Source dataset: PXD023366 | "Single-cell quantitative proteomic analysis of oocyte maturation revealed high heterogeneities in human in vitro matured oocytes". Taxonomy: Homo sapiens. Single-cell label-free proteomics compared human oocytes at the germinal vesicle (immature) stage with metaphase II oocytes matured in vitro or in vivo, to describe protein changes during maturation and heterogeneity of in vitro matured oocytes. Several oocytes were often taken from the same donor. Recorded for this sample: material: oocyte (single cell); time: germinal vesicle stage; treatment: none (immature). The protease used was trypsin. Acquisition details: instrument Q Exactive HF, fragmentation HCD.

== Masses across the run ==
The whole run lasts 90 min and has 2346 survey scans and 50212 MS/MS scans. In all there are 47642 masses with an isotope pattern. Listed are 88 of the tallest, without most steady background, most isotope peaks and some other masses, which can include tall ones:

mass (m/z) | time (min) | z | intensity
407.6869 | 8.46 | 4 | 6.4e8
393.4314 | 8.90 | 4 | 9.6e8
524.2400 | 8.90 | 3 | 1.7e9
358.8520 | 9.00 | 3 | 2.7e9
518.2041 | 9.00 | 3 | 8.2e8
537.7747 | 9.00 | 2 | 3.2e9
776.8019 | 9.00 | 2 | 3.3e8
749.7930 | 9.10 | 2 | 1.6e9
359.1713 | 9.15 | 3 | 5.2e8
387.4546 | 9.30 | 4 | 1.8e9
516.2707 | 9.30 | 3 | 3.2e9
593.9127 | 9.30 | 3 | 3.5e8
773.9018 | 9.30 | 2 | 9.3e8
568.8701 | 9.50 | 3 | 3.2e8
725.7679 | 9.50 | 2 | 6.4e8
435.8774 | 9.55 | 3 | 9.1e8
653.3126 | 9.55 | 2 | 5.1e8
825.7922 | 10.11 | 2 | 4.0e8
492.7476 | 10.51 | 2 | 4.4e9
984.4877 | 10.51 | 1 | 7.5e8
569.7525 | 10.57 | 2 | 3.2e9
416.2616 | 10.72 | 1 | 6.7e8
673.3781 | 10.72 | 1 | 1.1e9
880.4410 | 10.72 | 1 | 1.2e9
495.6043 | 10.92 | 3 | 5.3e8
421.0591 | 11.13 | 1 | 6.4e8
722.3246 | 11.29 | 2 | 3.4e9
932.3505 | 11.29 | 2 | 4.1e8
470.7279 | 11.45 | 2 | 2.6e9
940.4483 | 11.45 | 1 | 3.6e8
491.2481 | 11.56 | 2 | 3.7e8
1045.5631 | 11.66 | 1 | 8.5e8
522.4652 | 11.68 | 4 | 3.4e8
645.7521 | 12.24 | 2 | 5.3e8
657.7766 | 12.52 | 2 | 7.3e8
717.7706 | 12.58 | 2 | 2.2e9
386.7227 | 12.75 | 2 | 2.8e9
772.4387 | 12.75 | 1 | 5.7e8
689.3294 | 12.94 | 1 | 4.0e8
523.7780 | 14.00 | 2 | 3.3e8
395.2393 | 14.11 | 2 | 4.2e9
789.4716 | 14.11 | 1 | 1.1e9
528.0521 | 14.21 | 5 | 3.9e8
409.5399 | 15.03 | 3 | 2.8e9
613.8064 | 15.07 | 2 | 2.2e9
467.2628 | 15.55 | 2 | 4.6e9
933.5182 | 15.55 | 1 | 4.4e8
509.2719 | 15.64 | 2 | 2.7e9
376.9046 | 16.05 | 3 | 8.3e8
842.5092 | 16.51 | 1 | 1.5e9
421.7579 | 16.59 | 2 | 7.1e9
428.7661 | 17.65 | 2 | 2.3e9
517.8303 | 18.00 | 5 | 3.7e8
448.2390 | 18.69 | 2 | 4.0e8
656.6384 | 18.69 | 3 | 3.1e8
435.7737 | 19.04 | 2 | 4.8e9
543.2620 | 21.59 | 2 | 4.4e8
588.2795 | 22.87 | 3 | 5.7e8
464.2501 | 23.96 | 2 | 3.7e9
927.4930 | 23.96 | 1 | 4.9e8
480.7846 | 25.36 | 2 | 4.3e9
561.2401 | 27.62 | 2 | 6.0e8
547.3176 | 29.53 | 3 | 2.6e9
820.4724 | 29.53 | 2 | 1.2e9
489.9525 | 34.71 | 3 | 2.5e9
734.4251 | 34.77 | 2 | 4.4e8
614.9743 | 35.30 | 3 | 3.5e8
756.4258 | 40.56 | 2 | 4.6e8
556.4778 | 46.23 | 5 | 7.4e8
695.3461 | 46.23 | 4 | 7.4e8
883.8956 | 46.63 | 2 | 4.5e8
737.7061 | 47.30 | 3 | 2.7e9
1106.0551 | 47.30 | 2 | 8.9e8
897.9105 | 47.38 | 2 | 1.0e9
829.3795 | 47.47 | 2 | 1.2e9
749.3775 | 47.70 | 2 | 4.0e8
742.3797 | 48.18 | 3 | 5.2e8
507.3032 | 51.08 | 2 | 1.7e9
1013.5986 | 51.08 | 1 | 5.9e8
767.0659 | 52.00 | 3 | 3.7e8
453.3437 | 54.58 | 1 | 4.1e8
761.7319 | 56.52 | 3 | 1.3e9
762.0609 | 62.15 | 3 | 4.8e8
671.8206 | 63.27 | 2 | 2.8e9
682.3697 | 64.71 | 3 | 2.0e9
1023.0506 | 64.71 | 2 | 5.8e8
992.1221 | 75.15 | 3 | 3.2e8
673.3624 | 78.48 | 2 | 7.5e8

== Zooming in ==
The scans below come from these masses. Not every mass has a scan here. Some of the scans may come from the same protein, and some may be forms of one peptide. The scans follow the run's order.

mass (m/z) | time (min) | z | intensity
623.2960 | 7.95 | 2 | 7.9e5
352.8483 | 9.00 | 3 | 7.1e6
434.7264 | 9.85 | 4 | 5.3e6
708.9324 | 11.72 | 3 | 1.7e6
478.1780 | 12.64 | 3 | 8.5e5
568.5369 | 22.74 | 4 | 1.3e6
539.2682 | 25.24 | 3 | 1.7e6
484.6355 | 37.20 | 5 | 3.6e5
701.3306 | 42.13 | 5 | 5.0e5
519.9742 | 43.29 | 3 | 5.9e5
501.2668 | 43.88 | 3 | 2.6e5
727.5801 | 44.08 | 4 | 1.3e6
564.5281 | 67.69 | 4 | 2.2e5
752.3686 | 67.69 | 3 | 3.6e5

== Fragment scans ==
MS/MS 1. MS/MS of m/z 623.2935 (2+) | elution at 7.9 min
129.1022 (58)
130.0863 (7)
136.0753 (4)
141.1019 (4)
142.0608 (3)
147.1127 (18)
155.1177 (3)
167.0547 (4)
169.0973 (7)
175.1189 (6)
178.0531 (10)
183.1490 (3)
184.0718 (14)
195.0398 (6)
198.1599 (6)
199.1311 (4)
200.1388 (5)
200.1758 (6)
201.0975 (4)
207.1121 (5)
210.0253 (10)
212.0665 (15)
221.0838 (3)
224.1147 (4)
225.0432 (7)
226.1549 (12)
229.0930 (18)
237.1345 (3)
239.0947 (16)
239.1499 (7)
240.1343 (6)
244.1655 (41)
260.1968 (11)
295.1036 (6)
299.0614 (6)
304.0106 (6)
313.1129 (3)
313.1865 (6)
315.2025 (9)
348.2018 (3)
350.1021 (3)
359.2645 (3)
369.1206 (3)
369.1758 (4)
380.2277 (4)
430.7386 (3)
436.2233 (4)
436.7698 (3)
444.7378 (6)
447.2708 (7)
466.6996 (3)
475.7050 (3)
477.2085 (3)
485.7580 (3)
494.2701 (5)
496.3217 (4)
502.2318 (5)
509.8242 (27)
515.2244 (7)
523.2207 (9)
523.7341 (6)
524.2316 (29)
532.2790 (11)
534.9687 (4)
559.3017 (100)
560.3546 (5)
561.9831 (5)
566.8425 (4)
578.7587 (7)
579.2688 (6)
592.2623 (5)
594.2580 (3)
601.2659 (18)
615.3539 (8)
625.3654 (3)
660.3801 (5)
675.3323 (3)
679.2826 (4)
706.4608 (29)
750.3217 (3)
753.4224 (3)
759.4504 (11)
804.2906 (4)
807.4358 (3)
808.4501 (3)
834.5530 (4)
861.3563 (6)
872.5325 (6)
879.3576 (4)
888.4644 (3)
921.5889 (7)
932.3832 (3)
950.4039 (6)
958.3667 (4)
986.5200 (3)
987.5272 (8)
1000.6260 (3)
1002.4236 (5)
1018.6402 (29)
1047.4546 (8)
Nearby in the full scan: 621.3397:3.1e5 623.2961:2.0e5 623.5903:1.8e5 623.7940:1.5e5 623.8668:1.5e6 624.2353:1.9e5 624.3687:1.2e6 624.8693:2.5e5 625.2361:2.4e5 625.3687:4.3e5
Assignments:
* 129.10 = y1-H2O
* 130.09 = y1-NH3
* 147.11 = y1
* 200.14 = b2
* 226.15 = y2-H2O
* 244.17 = y2
* 313.19 = y7^2
* 315.20 = y3
* 625.37 = y7
* 1002.42 = b11
Ranking:
* AKPAEAPAAAAPK, carrying an iron(III) ion in place of three protons (+52.911 Da) at an undetermined site 0.40
From: Dihydrolipoyllysine-residue succinyltransferase component of 2-oxoglutarate dehydrogenase complex, mitochondrial (DLST, P36957), if the peptide is right

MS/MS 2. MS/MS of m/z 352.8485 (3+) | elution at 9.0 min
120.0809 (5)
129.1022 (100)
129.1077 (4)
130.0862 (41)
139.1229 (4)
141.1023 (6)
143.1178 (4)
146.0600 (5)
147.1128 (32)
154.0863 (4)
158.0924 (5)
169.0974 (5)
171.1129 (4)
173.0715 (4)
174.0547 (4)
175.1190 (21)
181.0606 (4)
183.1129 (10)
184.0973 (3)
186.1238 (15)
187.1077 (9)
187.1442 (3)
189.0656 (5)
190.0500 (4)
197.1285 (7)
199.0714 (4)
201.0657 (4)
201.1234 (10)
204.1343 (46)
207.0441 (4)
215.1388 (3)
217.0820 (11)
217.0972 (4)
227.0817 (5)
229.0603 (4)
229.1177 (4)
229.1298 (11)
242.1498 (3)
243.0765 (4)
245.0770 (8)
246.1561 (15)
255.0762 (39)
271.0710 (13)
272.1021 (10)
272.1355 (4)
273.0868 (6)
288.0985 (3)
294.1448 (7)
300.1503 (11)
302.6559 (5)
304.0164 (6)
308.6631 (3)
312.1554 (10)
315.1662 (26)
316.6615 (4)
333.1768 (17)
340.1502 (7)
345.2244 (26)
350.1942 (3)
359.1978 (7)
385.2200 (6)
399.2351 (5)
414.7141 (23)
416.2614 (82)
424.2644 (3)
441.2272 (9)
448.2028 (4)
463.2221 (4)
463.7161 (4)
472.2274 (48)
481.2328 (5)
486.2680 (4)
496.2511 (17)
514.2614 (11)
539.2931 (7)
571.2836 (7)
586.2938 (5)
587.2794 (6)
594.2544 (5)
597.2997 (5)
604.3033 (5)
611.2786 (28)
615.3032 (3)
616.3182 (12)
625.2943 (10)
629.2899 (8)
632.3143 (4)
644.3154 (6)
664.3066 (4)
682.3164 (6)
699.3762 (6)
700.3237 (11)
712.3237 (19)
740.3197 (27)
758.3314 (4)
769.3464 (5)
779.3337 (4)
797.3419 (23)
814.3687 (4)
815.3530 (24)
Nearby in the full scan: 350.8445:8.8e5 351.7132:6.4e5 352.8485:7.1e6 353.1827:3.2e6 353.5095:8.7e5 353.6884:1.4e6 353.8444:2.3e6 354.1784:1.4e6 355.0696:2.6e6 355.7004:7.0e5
Assignments:
* 129.10 = y1-H2O
* 130.09 = y1-NH3
* 147.11 = y1
* 186.12 = y2-H2O
* 187.11 = y2-NH3
* 201.12 = a2
* 204.13 = y2
* 229.12 = b2
* 294.14 = y5-NH3^2
* 302.66 = y5^2
* 312.16 = a3
* 315.17 = y3-H2O
* 333.18 = y3
* 340.15 = b3
* 350.19 = y6-H2O^2
* 359.20 = y6^2
* 385.22 = int. LRD
* 414.71 = y7^2
* 448.20 = y4
* 463.22 = y8-H2O^2
* 463.72 = y8-NH3^2
* 472.23 = y8^2
* 496.25 = int. DE[Dehydrated]LR
* 514.26 = int. LRDE
* 586.29 = y5-H2O
* 587.28 = y5-NH3
* 604.30 = y5
* 699.38 = y6-H2O
Ranking:
* LDE[Dehydrated]LRDEGK 0.85
From: Albumin (ALB, P02768)

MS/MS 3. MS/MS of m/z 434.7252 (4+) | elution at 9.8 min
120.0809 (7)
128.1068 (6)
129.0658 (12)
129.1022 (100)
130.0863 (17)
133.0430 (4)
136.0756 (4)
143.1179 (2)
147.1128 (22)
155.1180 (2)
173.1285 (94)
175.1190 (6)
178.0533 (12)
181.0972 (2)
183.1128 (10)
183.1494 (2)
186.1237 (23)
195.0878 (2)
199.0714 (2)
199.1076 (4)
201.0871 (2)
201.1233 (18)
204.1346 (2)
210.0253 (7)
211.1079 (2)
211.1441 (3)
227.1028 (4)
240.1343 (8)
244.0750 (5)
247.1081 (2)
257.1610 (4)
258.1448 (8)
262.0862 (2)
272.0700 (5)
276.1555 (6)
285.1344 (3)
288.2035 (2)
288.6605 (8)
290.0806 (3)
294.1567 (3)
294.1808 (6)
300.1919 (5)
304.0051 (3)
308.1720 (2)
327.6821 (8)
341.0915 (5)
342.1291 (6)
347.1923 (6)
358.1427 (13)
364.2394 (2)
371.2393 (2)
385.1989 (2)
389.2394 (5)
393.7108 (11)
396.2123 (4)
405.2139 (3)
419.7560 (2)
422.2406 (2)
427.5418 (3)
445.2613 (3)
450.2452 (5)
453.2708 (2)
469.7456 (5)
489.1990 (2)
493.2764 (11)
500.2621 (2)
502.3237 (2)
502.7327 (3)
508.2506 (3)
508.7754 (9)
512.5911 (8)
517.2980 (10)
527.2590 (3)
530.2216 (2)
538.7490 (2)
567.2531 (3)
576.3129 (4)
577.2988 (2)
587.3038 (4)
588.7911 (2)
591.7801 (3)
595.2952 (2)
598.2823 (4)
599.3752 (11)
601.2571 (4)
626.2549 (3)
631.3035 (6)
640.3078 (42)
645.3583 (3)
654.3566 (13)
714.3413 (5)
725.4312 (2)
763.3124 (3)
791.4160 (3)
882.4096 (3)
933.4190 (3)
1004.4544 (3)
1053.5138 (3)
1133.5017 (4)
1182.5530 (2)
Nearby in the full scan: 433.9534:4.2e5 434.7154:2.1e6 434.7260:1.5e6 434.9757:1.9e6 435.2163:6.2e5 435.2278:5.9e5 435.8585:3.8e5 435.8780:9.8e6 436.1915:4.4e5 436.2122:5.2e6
Assignments:
* 120.08 = immonium F
* 129.07 = int. AG
* 129.10 = y1-H2O
* 130.09 = y1-NH3
* 147.11 = y1
* 173.13 = a2
* 183.11 = b2-H2O
* 186.12 = int. GK
* 195.09 = int. HG
* 199.11 = int. PE-CO
* 201.09 = int. AE
* 201.12 = b2
* 227.10 = int. PE
* 257.16 = int. AGK
* 258.14 = y2-H2O
* 276.16 = y2
* 285.13 = int. FH
* 308.17 = int. HGI
* 327.68 = y6^2
* 342.13 = int. PED
* 347.19 = y3
* 396.21 = y7^2
* 469.75 = y8^2
* 489.20 = int. PEDF
* 512.59 = y14^3
* 517.30 = y5
* 527.26 = y9^2
* 591.78 = y10^2
* 626.25 = int. PEDFH
* 631.30 = y11-H2O^2
* 640.31 = y11^2
* 654.36 = y6
* 763.31 = int. PEDFHH
* 791.42 = y7
* 1053.51 = y9
* 1182.55 = y10
Ranking:
* SLAGKPEDFHHGIAEK 0.99
From: NACHT, LRR and PYD domains-containing protein 14 (NLRP14, Q86W24)

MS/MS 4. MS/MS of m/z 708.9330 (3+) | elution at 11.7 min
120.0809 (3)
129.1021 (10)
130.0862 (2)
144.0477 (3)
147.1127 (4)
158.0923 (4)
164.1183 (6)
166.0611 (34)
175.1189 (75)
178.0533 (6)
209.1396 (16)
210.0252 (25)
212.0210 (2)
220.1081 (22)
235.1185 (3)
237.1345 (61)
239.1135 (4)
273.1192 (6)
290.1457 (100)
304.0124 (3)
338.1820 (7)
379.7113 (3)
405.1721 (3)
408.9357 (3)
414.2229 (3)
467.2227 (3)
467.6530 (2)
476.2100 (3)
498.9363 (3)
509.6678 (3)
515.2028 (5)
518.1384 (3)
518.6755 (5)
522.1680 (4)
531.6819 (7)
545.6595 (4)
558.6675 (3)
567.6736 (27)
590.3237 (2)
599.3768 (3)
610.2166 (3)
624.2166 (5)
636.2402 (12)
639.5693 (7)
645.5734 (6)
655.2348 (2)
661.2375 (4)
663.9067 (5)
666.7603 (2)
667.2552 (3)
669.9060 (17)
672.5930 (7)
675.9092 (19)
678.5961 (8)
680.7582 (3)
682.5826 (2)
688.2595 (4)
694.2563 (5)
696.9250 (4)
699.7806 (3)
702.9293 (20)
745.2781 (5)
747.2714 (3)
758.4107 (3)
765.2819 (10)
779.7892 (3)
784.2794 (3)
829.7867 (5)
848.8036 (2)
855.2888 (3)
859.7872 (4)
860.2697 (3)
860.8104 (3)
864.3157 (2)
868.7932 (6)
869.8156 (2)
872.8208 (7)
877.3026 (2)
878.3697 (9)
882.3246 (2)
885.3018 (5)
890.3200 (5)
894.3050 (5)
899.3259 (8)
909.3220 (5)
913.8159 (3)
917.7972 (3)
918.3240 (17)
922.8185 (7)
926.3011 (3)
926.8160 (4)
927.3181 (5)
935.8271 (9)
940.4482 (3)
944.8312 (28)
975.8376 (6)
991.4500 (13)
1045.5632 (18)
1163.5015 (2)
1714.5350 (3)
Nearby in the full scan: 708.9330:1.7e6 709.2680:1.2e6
Assignments:
* 158.09 = y1-NH3
* 175.12 = y1
* 209.14 = a2
* 237.13 = b2
* 239.11 = int. HT
* 273.12 = y2-NH3
* 290.15 = y2
* 338.18 = b3
* 405.17 = y3
* 467.22 = b4
* 476.21 = y4
* 558.67 = b9-H2O^2
* 567.67 = b9^2
* 624.22 = b10^2
* 636.24 = y5
* 661.24 = y11-NH3^2
* 675.91 = y16^3
* 680.76 = b11^2
* 702.93 = prec-H2O^3
* 745.28 = b12^2
* 747.27 = y6-H2O
* 765.28 = y6
* 829.79 = y13^2
* 860.81 = b14^2
* 878.37 = y7
* 885.30 = y14-H2O^2
* 894.31 = y14^2
* 909.32 = b15-H2O^2
* 918.32 = b15^2
* 935.83 = y15-H2O^2
* 944.83 = y15^2
* 975.84 = b16^2
* 991.45 = y8
Ranking:
* VHTEC[Carbamidomethyl]C[Carbamidomethyl]HGDLLEC[Carbamidomethyl]ADDR plus a calcium ion in place of two protons (+37.947 Da), site not determined 0.90
From: Albumin (ALB, P02768)

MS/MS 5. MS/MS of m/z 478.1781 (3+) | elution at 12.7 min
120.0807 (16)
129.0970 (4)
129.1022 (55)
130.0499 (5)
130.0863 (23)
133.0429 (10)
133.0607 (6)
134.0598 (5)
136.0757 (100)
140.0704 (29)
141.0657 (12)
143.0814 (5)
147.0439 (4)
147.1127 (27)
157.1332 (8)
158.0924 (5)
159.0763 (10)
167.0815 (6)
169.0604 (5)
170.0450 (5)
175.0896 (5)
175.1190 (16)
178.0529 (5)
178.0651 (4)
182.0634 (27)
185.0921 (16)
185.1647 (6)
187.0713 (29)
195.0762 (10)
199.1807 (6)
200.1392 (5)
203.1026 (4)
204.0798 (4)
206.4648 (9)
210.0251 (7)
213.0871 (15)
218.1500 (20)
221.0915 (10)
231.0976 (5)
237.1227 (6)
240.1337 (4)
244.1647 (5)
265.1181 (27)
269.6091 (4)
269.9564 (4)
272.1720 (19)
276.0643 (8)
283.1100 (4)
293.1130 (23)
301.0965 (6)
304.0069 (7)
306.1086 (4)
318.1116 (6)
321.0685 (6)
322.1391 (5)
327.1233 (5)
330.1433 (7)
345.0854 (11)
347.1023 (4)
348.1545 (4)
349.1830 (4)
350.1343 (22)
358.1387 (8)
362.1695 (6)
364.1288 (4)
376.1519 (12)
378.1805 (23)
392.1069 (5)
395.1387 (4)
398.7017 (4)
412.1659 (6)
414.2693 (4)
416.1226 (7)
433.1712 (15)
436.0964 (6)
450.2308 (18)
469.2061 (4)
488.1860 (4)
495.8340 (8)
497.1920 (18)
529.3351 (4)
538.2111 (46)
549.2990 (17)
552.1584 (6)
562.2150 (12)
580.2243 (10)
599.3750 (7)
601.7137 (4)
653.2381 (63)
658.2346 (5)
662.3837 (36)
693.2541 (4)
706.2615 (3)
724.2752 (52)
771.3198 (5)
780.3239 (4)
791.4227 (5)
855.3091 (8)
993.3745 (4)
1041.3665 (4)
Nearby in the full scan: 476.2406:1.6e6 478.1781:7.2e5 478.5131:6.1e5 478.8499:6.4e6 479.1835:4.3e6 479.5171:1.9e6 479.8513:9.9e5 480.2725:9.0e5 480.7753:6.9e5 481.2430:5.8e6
Assignments:
* 129.10 = y1-H2O
* 130.09 = y1-NH3
* 133.04 = immonium C(cam)
* 136.08 = immonium Y
* 147.11 = y1
* 200.14 = y2-H2O
* 203.10 = a2
* 213.09 = b2-H2O
* 218.15 = y2
* 231.10 = b2
* 269.61 = y4^2
* 322.14 = int. TYG
* 327.12 = y5^2
* 347.10 = int. ADC[Carbamidomethyl]
* 376.15 = b3-H2O
* 378.18 = y3
* 392.11 = int. C[Carbamidomethyl]C[Carbamidomethyl]A
* 433.17 = b4-H2O
* 436.10 = int. DC[Carbamidomethyl]C[Carbamidomethyl]
* 538.21 = y4
* 562.22 = b5
* 601.71 = y10^2
* 653.24 = y5
* 706.26 = y6-H2O
* 724.28 = y6
Ranking:
* ETYGE[Dehydrated]M[Oxidation]ADC[Carbamidomethyl]C[Carbamidomethyl]AK 0.50
* ET[Dehydrated]YGEM[Oxidation]ADC[Carbamidomethyl]C[Carbamidomethyl]AK 0.25
* E[Dehydrated]TYGEM[Oxidation]ADC[Carbamidomethyl]C[Carbamidomethyl]AK 0.10
The doubt is over which residue is modified.
From: Albumin (ALB, P02768)

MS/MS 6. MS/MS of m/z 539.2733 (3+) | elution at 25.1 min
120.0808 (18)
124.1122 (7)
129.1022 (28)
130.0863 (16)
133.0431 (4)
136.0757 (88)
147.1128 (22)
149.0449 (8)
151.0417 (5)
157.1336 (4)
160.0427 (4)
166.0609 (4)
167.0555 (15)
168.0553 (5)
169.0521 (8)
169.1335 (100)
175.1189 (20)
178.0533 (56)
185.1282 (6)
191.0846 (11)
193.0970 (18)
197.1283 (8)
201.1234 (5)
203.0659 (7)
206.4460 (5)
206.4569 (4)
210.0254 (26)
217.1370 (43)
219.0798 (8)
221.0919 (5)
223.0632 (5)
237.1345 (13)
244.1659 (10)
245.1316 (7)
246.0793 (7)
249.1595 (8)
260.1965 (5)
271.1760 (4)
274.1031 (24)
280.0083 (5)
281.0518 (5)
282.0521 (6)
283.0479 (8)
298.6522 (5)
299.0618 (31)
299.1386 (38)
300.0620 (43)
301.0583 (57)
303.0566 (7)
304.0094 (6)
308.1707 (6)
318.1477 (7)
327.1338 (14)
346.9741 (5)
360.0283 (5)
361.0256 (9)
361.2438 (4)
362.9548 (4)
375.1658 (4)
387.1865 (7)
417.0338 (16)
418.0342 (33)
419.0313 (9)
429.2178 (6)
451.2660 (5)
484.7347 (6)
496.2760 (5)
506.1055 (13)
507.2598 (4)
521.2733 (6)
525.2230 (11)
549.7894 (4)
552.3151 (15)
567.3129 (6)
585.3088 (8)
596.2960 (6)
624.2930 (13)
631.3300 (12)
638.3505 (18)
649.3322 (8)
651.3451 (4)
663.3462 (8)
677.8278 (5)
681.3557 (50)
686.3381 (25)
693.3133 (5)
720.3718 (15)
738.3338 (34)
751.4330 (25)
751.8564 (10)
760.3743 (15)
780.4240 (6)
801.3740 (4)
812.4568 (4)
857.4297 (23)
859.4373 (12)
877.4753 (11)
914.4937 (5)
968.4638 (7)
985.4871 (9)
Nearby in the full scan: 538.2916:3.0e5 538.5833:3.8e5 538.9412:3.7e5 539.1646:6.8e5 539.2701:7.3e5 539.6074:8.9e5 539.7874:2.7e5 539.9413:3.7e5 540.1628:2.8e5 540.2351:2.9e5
Assignments:
* 129.10 = y1-H2O
* 130.09 = y1-NH3
* 133.04 = immonium C(cam)
* 147.11 = y1
* 217.14 = a2
* 245.13 = b2
* 260.20 = y2
* 361.24 = y3
* 429.22 = y7^2
* 484.73 = y8-NH3^2
* 521.27 = y4
* 549.79 = y9^2
* 585.31 = y10^2
* 649.33 = y5
* 677.83 = y12-NH3^2
* 686.34 = y12^2
* 720.37 = y6
* 751.86 = y13^2
* 857.43 = y7
* 968.46 = y8-NH3
* 985.49 = y8
Ranking:
* LMSDALQHAQC[Carbamidomethyl]TLK 0.90
From: NACHT, LRR and PYD domains-containing protein 14 (NLRP14, Q86W24)
Likely co-fragmented peptide: YYIAASYVK, charge 2, m/z 539.29; its peaks: b2 327.13, y4 496.28, y5 567.31, y6 638.35, y7 751.43, y8 914.49

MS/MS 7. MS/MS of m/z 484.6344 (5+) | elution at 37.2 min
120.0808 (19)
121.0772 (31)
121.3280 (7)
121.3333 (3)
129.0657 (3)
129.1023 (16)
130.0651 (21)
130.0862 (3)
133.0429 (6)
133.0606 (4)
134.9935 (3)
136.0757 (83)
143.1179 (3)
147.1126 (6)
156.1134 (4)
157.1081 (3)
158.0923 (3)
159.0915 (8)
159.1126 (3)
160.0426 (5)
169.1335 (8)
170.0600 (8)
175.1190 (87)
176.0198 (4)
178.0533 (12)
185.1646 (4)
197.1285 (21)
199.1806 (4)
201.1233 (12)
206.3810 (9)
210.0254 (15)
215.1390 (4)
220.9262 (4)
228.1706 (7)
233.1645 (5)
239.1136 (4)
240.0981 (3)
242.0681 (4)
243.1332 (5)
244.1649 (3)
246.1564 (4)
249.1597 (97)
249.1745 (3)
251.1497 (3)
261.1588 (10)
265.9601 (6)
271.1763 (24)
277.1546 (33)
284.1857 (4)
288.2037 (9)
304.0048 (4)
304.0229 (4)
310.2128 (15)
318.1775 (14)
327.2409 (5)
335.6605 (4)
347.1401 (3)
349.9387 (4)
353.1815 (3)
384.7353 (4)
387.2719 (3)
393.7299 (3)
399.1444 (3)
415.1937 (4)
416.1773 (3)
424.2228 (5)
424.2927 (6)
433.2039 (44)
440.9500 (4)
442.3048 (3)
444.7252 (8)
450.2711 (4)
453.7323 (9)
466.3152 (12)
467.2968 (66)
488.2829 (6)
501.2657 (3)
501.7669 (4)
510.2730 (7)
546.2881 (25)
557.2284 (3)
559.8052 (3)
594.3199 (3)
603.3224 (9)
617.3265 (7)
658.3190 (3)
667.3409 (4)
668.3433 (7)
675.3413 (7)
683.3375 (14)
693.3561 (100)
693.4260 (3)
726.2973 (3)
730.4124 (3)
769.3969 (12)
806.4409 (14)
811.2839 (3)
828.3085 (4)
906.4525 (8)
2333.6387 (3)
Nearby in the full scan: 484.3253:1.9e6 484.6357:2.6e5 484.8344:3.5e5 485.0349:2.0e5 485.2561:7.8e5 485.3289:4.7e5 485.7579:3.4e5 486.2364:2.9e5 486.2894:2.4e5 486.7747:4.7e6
Assignments:
* 133.04 = immonium C(cam)
* 157.11 = y1-H2O
* 158.09 = y1-NH3
* 159.09 = immonium W
* 175.12 = y1
* 197.13 = b2-H2O
* 215.14 = b2
* 271.18 = y2-NH3
* 288.20 = y2
* 347.14 = int. C[Carbamidomethyl]SV
* 399.14 = int. THC[Carbamidomethyl]
* 444.73 = y7-H2O^2
* 453.73 = y7^2
* 501.27 = y8-H2O^2
* 510.27 = y8^2
* 559.81 = y9^2
* 594.32 = y10-H2O^2
* 603.32 = y10^2
* 668.34 = y5
* 683.34 = y11^2
* 769.40 = y6
* 906.45 = y7
Ranking:
* ITHC[Carbamidomethyl]WQDLC[Carbamidomethyl]SVLHTNEHLR 0.99
From: NACHT, LRR and PYD domains-containing protein 14 (NLRP14, Q86W24)

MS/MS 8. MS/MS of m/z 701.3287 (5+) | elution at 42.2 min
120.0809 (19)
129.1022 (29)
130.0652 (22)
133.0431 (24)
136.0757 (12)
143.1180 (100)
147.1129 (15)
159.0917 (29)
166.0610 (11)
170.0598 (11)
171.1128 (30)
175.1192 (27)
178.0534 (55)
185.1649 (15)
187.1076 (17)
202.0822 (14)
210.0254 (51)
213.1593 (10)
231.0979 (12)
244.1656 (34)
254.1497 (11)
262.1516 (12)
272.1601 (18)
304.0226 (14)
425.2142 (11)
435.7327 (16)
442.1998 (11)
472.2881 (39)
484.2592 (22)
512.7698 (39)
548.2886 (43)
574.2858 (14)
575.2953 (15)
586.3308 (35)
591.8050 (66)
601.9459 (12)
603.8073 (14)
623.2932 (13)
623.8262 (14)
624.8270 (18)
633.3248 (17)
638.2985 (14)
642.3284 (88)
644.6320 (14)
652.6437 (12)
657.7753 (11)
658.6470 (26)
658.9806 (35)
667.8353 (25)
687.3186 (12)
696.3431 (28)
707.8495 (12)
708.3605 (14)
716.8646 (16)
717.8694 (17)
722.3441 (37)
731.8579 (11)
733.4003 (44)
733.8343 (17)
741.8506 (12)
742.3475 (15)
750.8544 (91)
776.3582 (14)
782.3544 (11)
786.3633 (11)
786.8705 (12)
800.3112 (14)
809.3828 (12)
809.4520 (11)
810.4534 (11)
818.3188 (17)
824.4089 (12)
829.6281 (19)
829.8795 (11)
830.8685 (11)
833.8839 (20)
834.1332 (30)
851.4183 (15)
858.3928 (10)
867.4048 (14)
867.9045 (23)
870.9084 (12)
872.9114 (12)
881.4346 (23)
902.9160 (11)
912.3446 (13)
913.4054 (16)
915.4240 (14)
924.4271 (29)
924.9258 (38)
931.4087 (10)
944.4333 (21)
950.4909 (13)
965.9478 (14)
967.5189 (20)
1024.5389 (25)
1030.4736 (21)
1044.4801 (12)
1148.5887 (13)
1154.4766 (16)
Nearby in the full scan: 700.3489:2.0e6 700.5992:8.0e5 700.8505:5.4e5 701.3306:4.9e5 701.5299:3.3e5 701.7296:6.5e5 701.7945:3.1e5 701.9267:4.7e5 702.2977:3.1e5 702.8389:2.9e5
Assignments:
* 120.08 = immonium F
* 133.04 = immonium C(cam)
* 143.12 = a2
* 171.11 = b2
* 175.12 = y1
* 231.10 = int. TE
* 244.17 = a3
* 254.15 = b3-H2O
* 262.15 = y2
* 272.16 = b3
* 435.73 = y7^2
* 472.29 = y4
* 484.26 = y8^2
* 512.77 = y9^2
* 548.29 = y10^2
* 586.33 = y5
* 591.81 = y11^2
* 633.32 = y12-H2O^2
* 642.33 = y12^2
* 644.63 = b18^3
* 687.32 = b20^3
* 707.85 = b13^2
* 722.34 = y13^2
* 733.40 = y6
* 741.85 = y14-H2O^2
* 742.35 = y14-NH3^2
* 750.85 = y14^2
* 858.39 = b16-H2O^2
* 867.40 = b16^2
* 867.90 = b16^2 iso1
* 913.41 = y25^3
* 950.49 = y8-NH3
* 967.52 = y8
* 1024.54 = y9
* 1030.47 = b20^2
* 1148.59 = b11
Ranking:
* GLTEGLHGFHVHEFGDN[Ammonia-loss]TAGC[Carbamidomethyl]TSAGPHFNPLSR 0.65
From: Superoxide dismutase [Cu-Zn] (SOD1, P00441), if the peptide is right

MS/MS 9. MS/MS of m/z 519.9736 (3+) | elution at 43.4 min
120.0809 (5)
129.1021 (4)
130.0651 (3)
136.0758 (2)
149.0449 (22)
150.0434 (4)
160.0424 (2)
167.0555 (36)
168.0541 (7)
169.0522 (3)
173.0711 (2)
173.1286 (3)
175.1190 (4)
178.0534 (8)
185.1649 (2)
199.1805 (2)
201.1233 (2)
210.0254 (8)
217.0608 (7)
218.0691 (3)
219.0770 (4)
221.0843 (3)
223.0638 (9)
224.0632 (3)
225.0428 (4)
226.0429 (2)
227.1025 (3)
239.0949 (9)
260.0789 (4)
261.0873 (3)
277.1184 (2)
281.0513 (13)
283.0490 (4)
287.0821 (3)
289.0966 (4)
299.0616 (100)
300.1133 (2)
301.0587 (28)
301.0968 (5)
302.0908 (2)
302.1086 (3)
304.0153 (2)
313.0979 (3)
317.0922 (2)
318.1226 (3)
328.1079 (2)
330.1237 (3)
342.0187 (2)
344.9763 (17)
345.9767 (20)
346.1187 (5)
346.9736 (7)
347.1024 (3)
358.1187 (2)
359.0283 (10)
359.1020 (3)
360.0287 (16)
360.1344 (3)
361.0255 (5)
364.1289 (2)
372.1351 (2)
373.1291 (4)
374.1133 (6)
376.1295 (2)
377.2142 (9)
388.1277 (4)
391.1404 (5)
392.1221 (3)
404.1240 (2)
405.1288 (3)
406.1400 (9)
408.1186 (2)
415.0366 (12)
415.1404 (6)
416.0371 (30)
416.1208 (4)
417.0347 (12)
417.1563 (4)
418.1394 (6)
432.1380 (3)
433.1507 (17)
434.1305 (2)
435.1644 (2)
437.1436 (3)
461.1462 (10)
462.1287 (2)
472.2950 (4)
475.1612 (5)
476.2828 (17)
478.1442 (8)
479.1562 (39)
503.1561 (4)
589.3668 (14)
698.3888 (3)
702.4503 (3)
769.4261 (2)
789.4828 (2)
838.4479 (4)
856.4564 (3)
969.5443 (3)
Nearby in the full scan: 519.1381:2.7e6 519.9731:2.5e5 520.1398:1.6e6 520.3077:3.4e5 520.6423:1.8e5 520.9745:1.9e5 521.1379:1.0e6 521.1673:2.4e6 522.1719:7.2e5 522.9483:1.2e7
Assignments:
* 175.12 = y1
* 377.21 = y3
* 472.30 = b4
* 476.28 = y4
* 589.37 = y5
* 698.39 = b6
* 702.45 = y6
* 769.43 = b7
* 789.48 = y7
* 838.45 = b8-H2O
* 856.46 = b8
* 969.54 = b9
Ranking:
* KVMLPEASLLVTTR 0.90
From: NACHT, LRR and PYD domains-containing protein 14 (NLRP14, Q86W24)

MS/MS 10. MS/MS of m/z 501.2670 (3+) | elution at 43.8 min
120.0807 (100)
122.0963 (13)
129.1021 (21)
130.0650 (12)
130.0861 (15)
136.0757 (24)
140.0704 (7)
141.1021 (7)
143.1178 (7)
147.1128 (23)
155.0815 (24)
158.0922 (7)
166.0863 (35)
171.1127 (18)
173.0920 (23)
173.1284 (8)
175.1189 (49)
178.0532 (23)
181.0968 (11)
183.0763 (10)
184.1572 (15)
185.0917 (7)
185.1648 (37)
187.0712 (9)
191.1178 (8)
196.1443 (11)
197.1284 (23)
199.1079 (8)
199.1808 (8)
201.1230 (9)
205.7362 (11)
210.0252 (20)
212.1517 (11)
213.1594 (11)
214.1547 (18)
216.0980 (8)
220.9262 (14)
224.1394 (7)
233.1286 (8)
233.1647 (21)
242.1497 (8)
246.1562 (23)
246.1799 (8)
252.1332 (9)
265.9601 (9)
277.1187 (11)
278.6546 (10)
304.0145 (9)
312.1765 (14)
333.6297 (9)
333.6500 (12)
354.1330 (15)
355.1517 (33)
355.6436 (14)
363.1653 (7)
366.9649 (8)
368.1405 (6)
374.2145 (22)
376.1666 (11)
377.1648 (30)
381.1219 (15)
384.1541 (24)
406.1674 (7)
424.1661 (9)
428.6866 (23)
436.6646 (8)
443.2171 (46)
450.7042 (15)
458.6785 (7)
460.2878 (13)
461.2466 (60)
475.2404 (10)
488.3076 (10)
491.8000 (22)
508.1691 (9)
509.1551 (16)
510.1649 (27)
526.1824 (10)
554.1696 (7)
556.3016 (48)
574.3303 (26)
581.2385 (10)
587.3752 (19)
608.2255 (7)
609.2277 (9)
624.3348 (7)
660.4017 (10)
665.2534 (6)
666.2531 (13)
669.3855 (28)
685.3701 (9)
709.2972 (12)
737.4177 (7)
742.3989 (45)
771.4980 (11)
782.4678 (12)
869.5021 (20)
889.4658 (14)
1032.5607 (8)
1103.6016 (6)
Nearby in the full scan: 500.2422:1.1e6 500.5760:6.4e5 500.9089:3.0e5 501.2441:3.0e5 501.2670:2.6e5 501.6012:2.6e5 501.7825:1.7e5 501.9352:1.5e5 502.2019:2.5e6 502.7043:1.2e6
Assignments:
* 136.08 = immonium Y
* 158.09 = y1-NH3
* 173.09 = a2
* 175.12 = y1
* 183.08 = b2-H2O
* 278.65 = y4^2
* 312.18 = y2
* 443.22 = y3
* 556.30 = y4
* 669.39 = y5
* 782.47 = y6
* 869.50 = y7
* 1032.56 = y8
* 1103.60 = y9
Ranking:
* EAPTAYSLLIMHR 0.99
From: Amidophosphoribosyltransferase (PPAT, Q06203)

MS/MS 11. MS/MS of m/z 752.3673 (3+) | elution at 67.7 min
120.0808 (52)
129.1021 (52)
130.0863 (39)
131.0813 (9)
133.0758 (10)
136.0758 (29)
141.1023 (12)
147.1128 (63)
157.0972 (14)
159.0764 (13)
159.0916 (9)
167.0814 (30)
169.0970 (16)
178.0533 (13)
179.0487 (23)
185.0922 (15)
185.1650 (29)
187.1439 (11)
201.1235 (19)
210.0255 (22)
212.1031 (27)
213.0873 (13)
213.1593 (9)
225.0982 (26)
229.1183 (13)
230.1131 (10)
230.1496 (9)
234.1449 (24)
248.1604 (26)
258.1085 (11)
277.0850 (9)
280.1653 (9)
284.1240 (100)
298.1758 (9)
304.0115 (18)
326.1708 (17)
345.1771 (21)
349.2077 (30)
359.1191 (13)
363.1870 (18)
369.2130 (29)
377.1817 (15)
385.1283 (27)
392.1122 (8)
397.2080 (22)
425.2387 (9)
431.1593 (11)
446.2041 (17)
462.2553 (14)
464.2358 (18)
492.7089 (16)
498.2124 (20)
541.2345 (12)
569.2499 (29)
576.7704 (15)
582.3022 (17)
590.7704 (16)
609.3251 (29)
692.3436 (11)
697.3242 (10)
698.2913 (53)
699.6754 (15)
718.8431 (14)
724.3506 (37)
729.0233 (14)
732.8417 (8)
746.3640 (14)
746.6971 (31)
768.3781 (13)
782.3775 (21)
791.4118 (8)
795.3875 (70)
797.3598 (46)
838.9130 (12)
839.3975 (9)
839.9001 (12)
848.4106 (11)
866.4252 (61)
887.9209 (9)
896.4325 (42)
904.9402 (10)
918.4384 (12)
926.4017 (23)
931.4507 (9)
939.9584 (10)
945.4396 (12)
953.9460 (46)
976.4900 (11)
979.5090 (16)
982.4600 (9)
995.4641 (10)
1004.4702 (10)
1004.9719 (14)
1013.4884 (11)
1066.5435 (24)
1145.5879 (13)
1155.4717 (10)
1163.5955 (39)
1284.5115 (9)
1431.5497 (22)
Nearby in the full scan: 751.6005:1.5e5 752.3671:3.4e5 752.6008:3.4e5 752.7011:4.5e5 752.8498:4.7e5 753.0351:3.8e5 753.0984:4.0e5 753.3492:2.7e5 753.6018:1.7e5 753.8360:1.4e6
Assignments:
* 120.08 = immonium F
* 129.10 = y1-H2O
* 130.09 = y1-NH3
* 131.08 = a2
* 147.11 = y1
* 159.08 = b2
* 212.10 = b3-H2O
* 230.11 = b3
* 230.15 = y2-H2O
* 248.16 = y2
* 349.21 = y3
* 377.18 = b4
* 464.24 = y4
* 692.34 = y6
* 699.68 = y19^3
* 746.36 = prec-H2O^3
* 746.70 = prec-NH3^3
* 791.41 = y7
* 931.45 = y17-NH3^2
* 939.96 = y17^2
* 976.49 = y9
* 1004.97 = y18-NH3^2
* 1013.49 = y18^2
Ranking:
* ASAFALQEQPVVNAVIDDTTK, carrying a calcium ion in place of two protons (+37.947 Da) at an undetermined site 0.90
From: Dihydrolipoyllysine-residue succinyltransferase component of 2-oxoglutarate dehydrogenase complex, mitochondrial (DLST, P36957)

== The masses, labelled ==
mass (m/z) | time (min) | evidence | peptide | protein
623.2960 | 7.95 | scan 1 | AKPAEAPAAAAPK with an iron(III) ion in place of three protons (+52.911 Da); the site is not settled (only a guess) | DLST, if the peptide is right
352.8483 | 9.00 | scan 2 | LDE[Dehydrated]LRDEGK | ALB
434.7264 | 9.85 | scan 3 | SLAGKPEDFHHGIAEK | NLRP14
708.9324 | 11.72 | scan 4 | VHTEC[Carbamidomethyl]C[Carbamidomethyl]HGDLLEC[Carbamidomethyl]ADDR + a calcium ion in place of two protons (+37.947 Da) (site open) | ALB
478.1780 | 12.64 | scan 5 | ETYGE[Dehydrated]M[Oxidation]ADC[Carbamidomethyl]C[Carbamidomethyl]AK (site uncertain) | ALB
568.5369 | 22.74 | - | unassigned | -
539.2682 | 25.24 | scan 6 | LMSDALQHAQC[Carbamidomethyl]TLK | NLRP14
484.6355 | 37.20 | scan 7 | ITHC[Carbamidomethyl]WQDLC[Carbamidomethyl]SVLHTNEHLR | NLRP14
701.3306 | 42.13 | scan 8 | GLTEGLHGFHVHEFGDN[Ammonia-loss]TAGC[Carbamidomethyl]TSAGPHFNPLSR (uncertain) | SOD1, if the peptide is right
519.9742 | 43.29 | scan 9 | KVMLPEASLLVTTR | NLRP14
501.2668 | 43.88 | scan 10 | EAPTAYSLLIMHR | PPAT
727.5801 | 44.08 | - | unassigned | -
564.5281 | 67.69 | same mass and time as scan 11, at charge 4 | ASAFALQEQPVVNAVIDDTTK with a calcium ion in place of two protons (+37.947 Da) (unlocalised) | DLST
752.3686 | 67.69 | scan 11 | ASAFALQEQPVVNAVIDDTTK, carrying a calcium ion in place of two protons (+37.947 Da) at an undetermined site | DLST

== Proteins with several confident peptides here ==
- Scans 2, 4 and 5: 3 peptides of Albumin (ALB, P02768). These scans cover residues 106-117, 206-214 and 265-281 of its 609 residues.
- Scans 3, 6, 7 and 9: 4 peptides of NACHT, LRR and PYD domains-containing protein 14 (NLRP14, Q86W24). These scans cover residues 142-157, 295-308, 658-676 and 862-875 of its 1093 residues.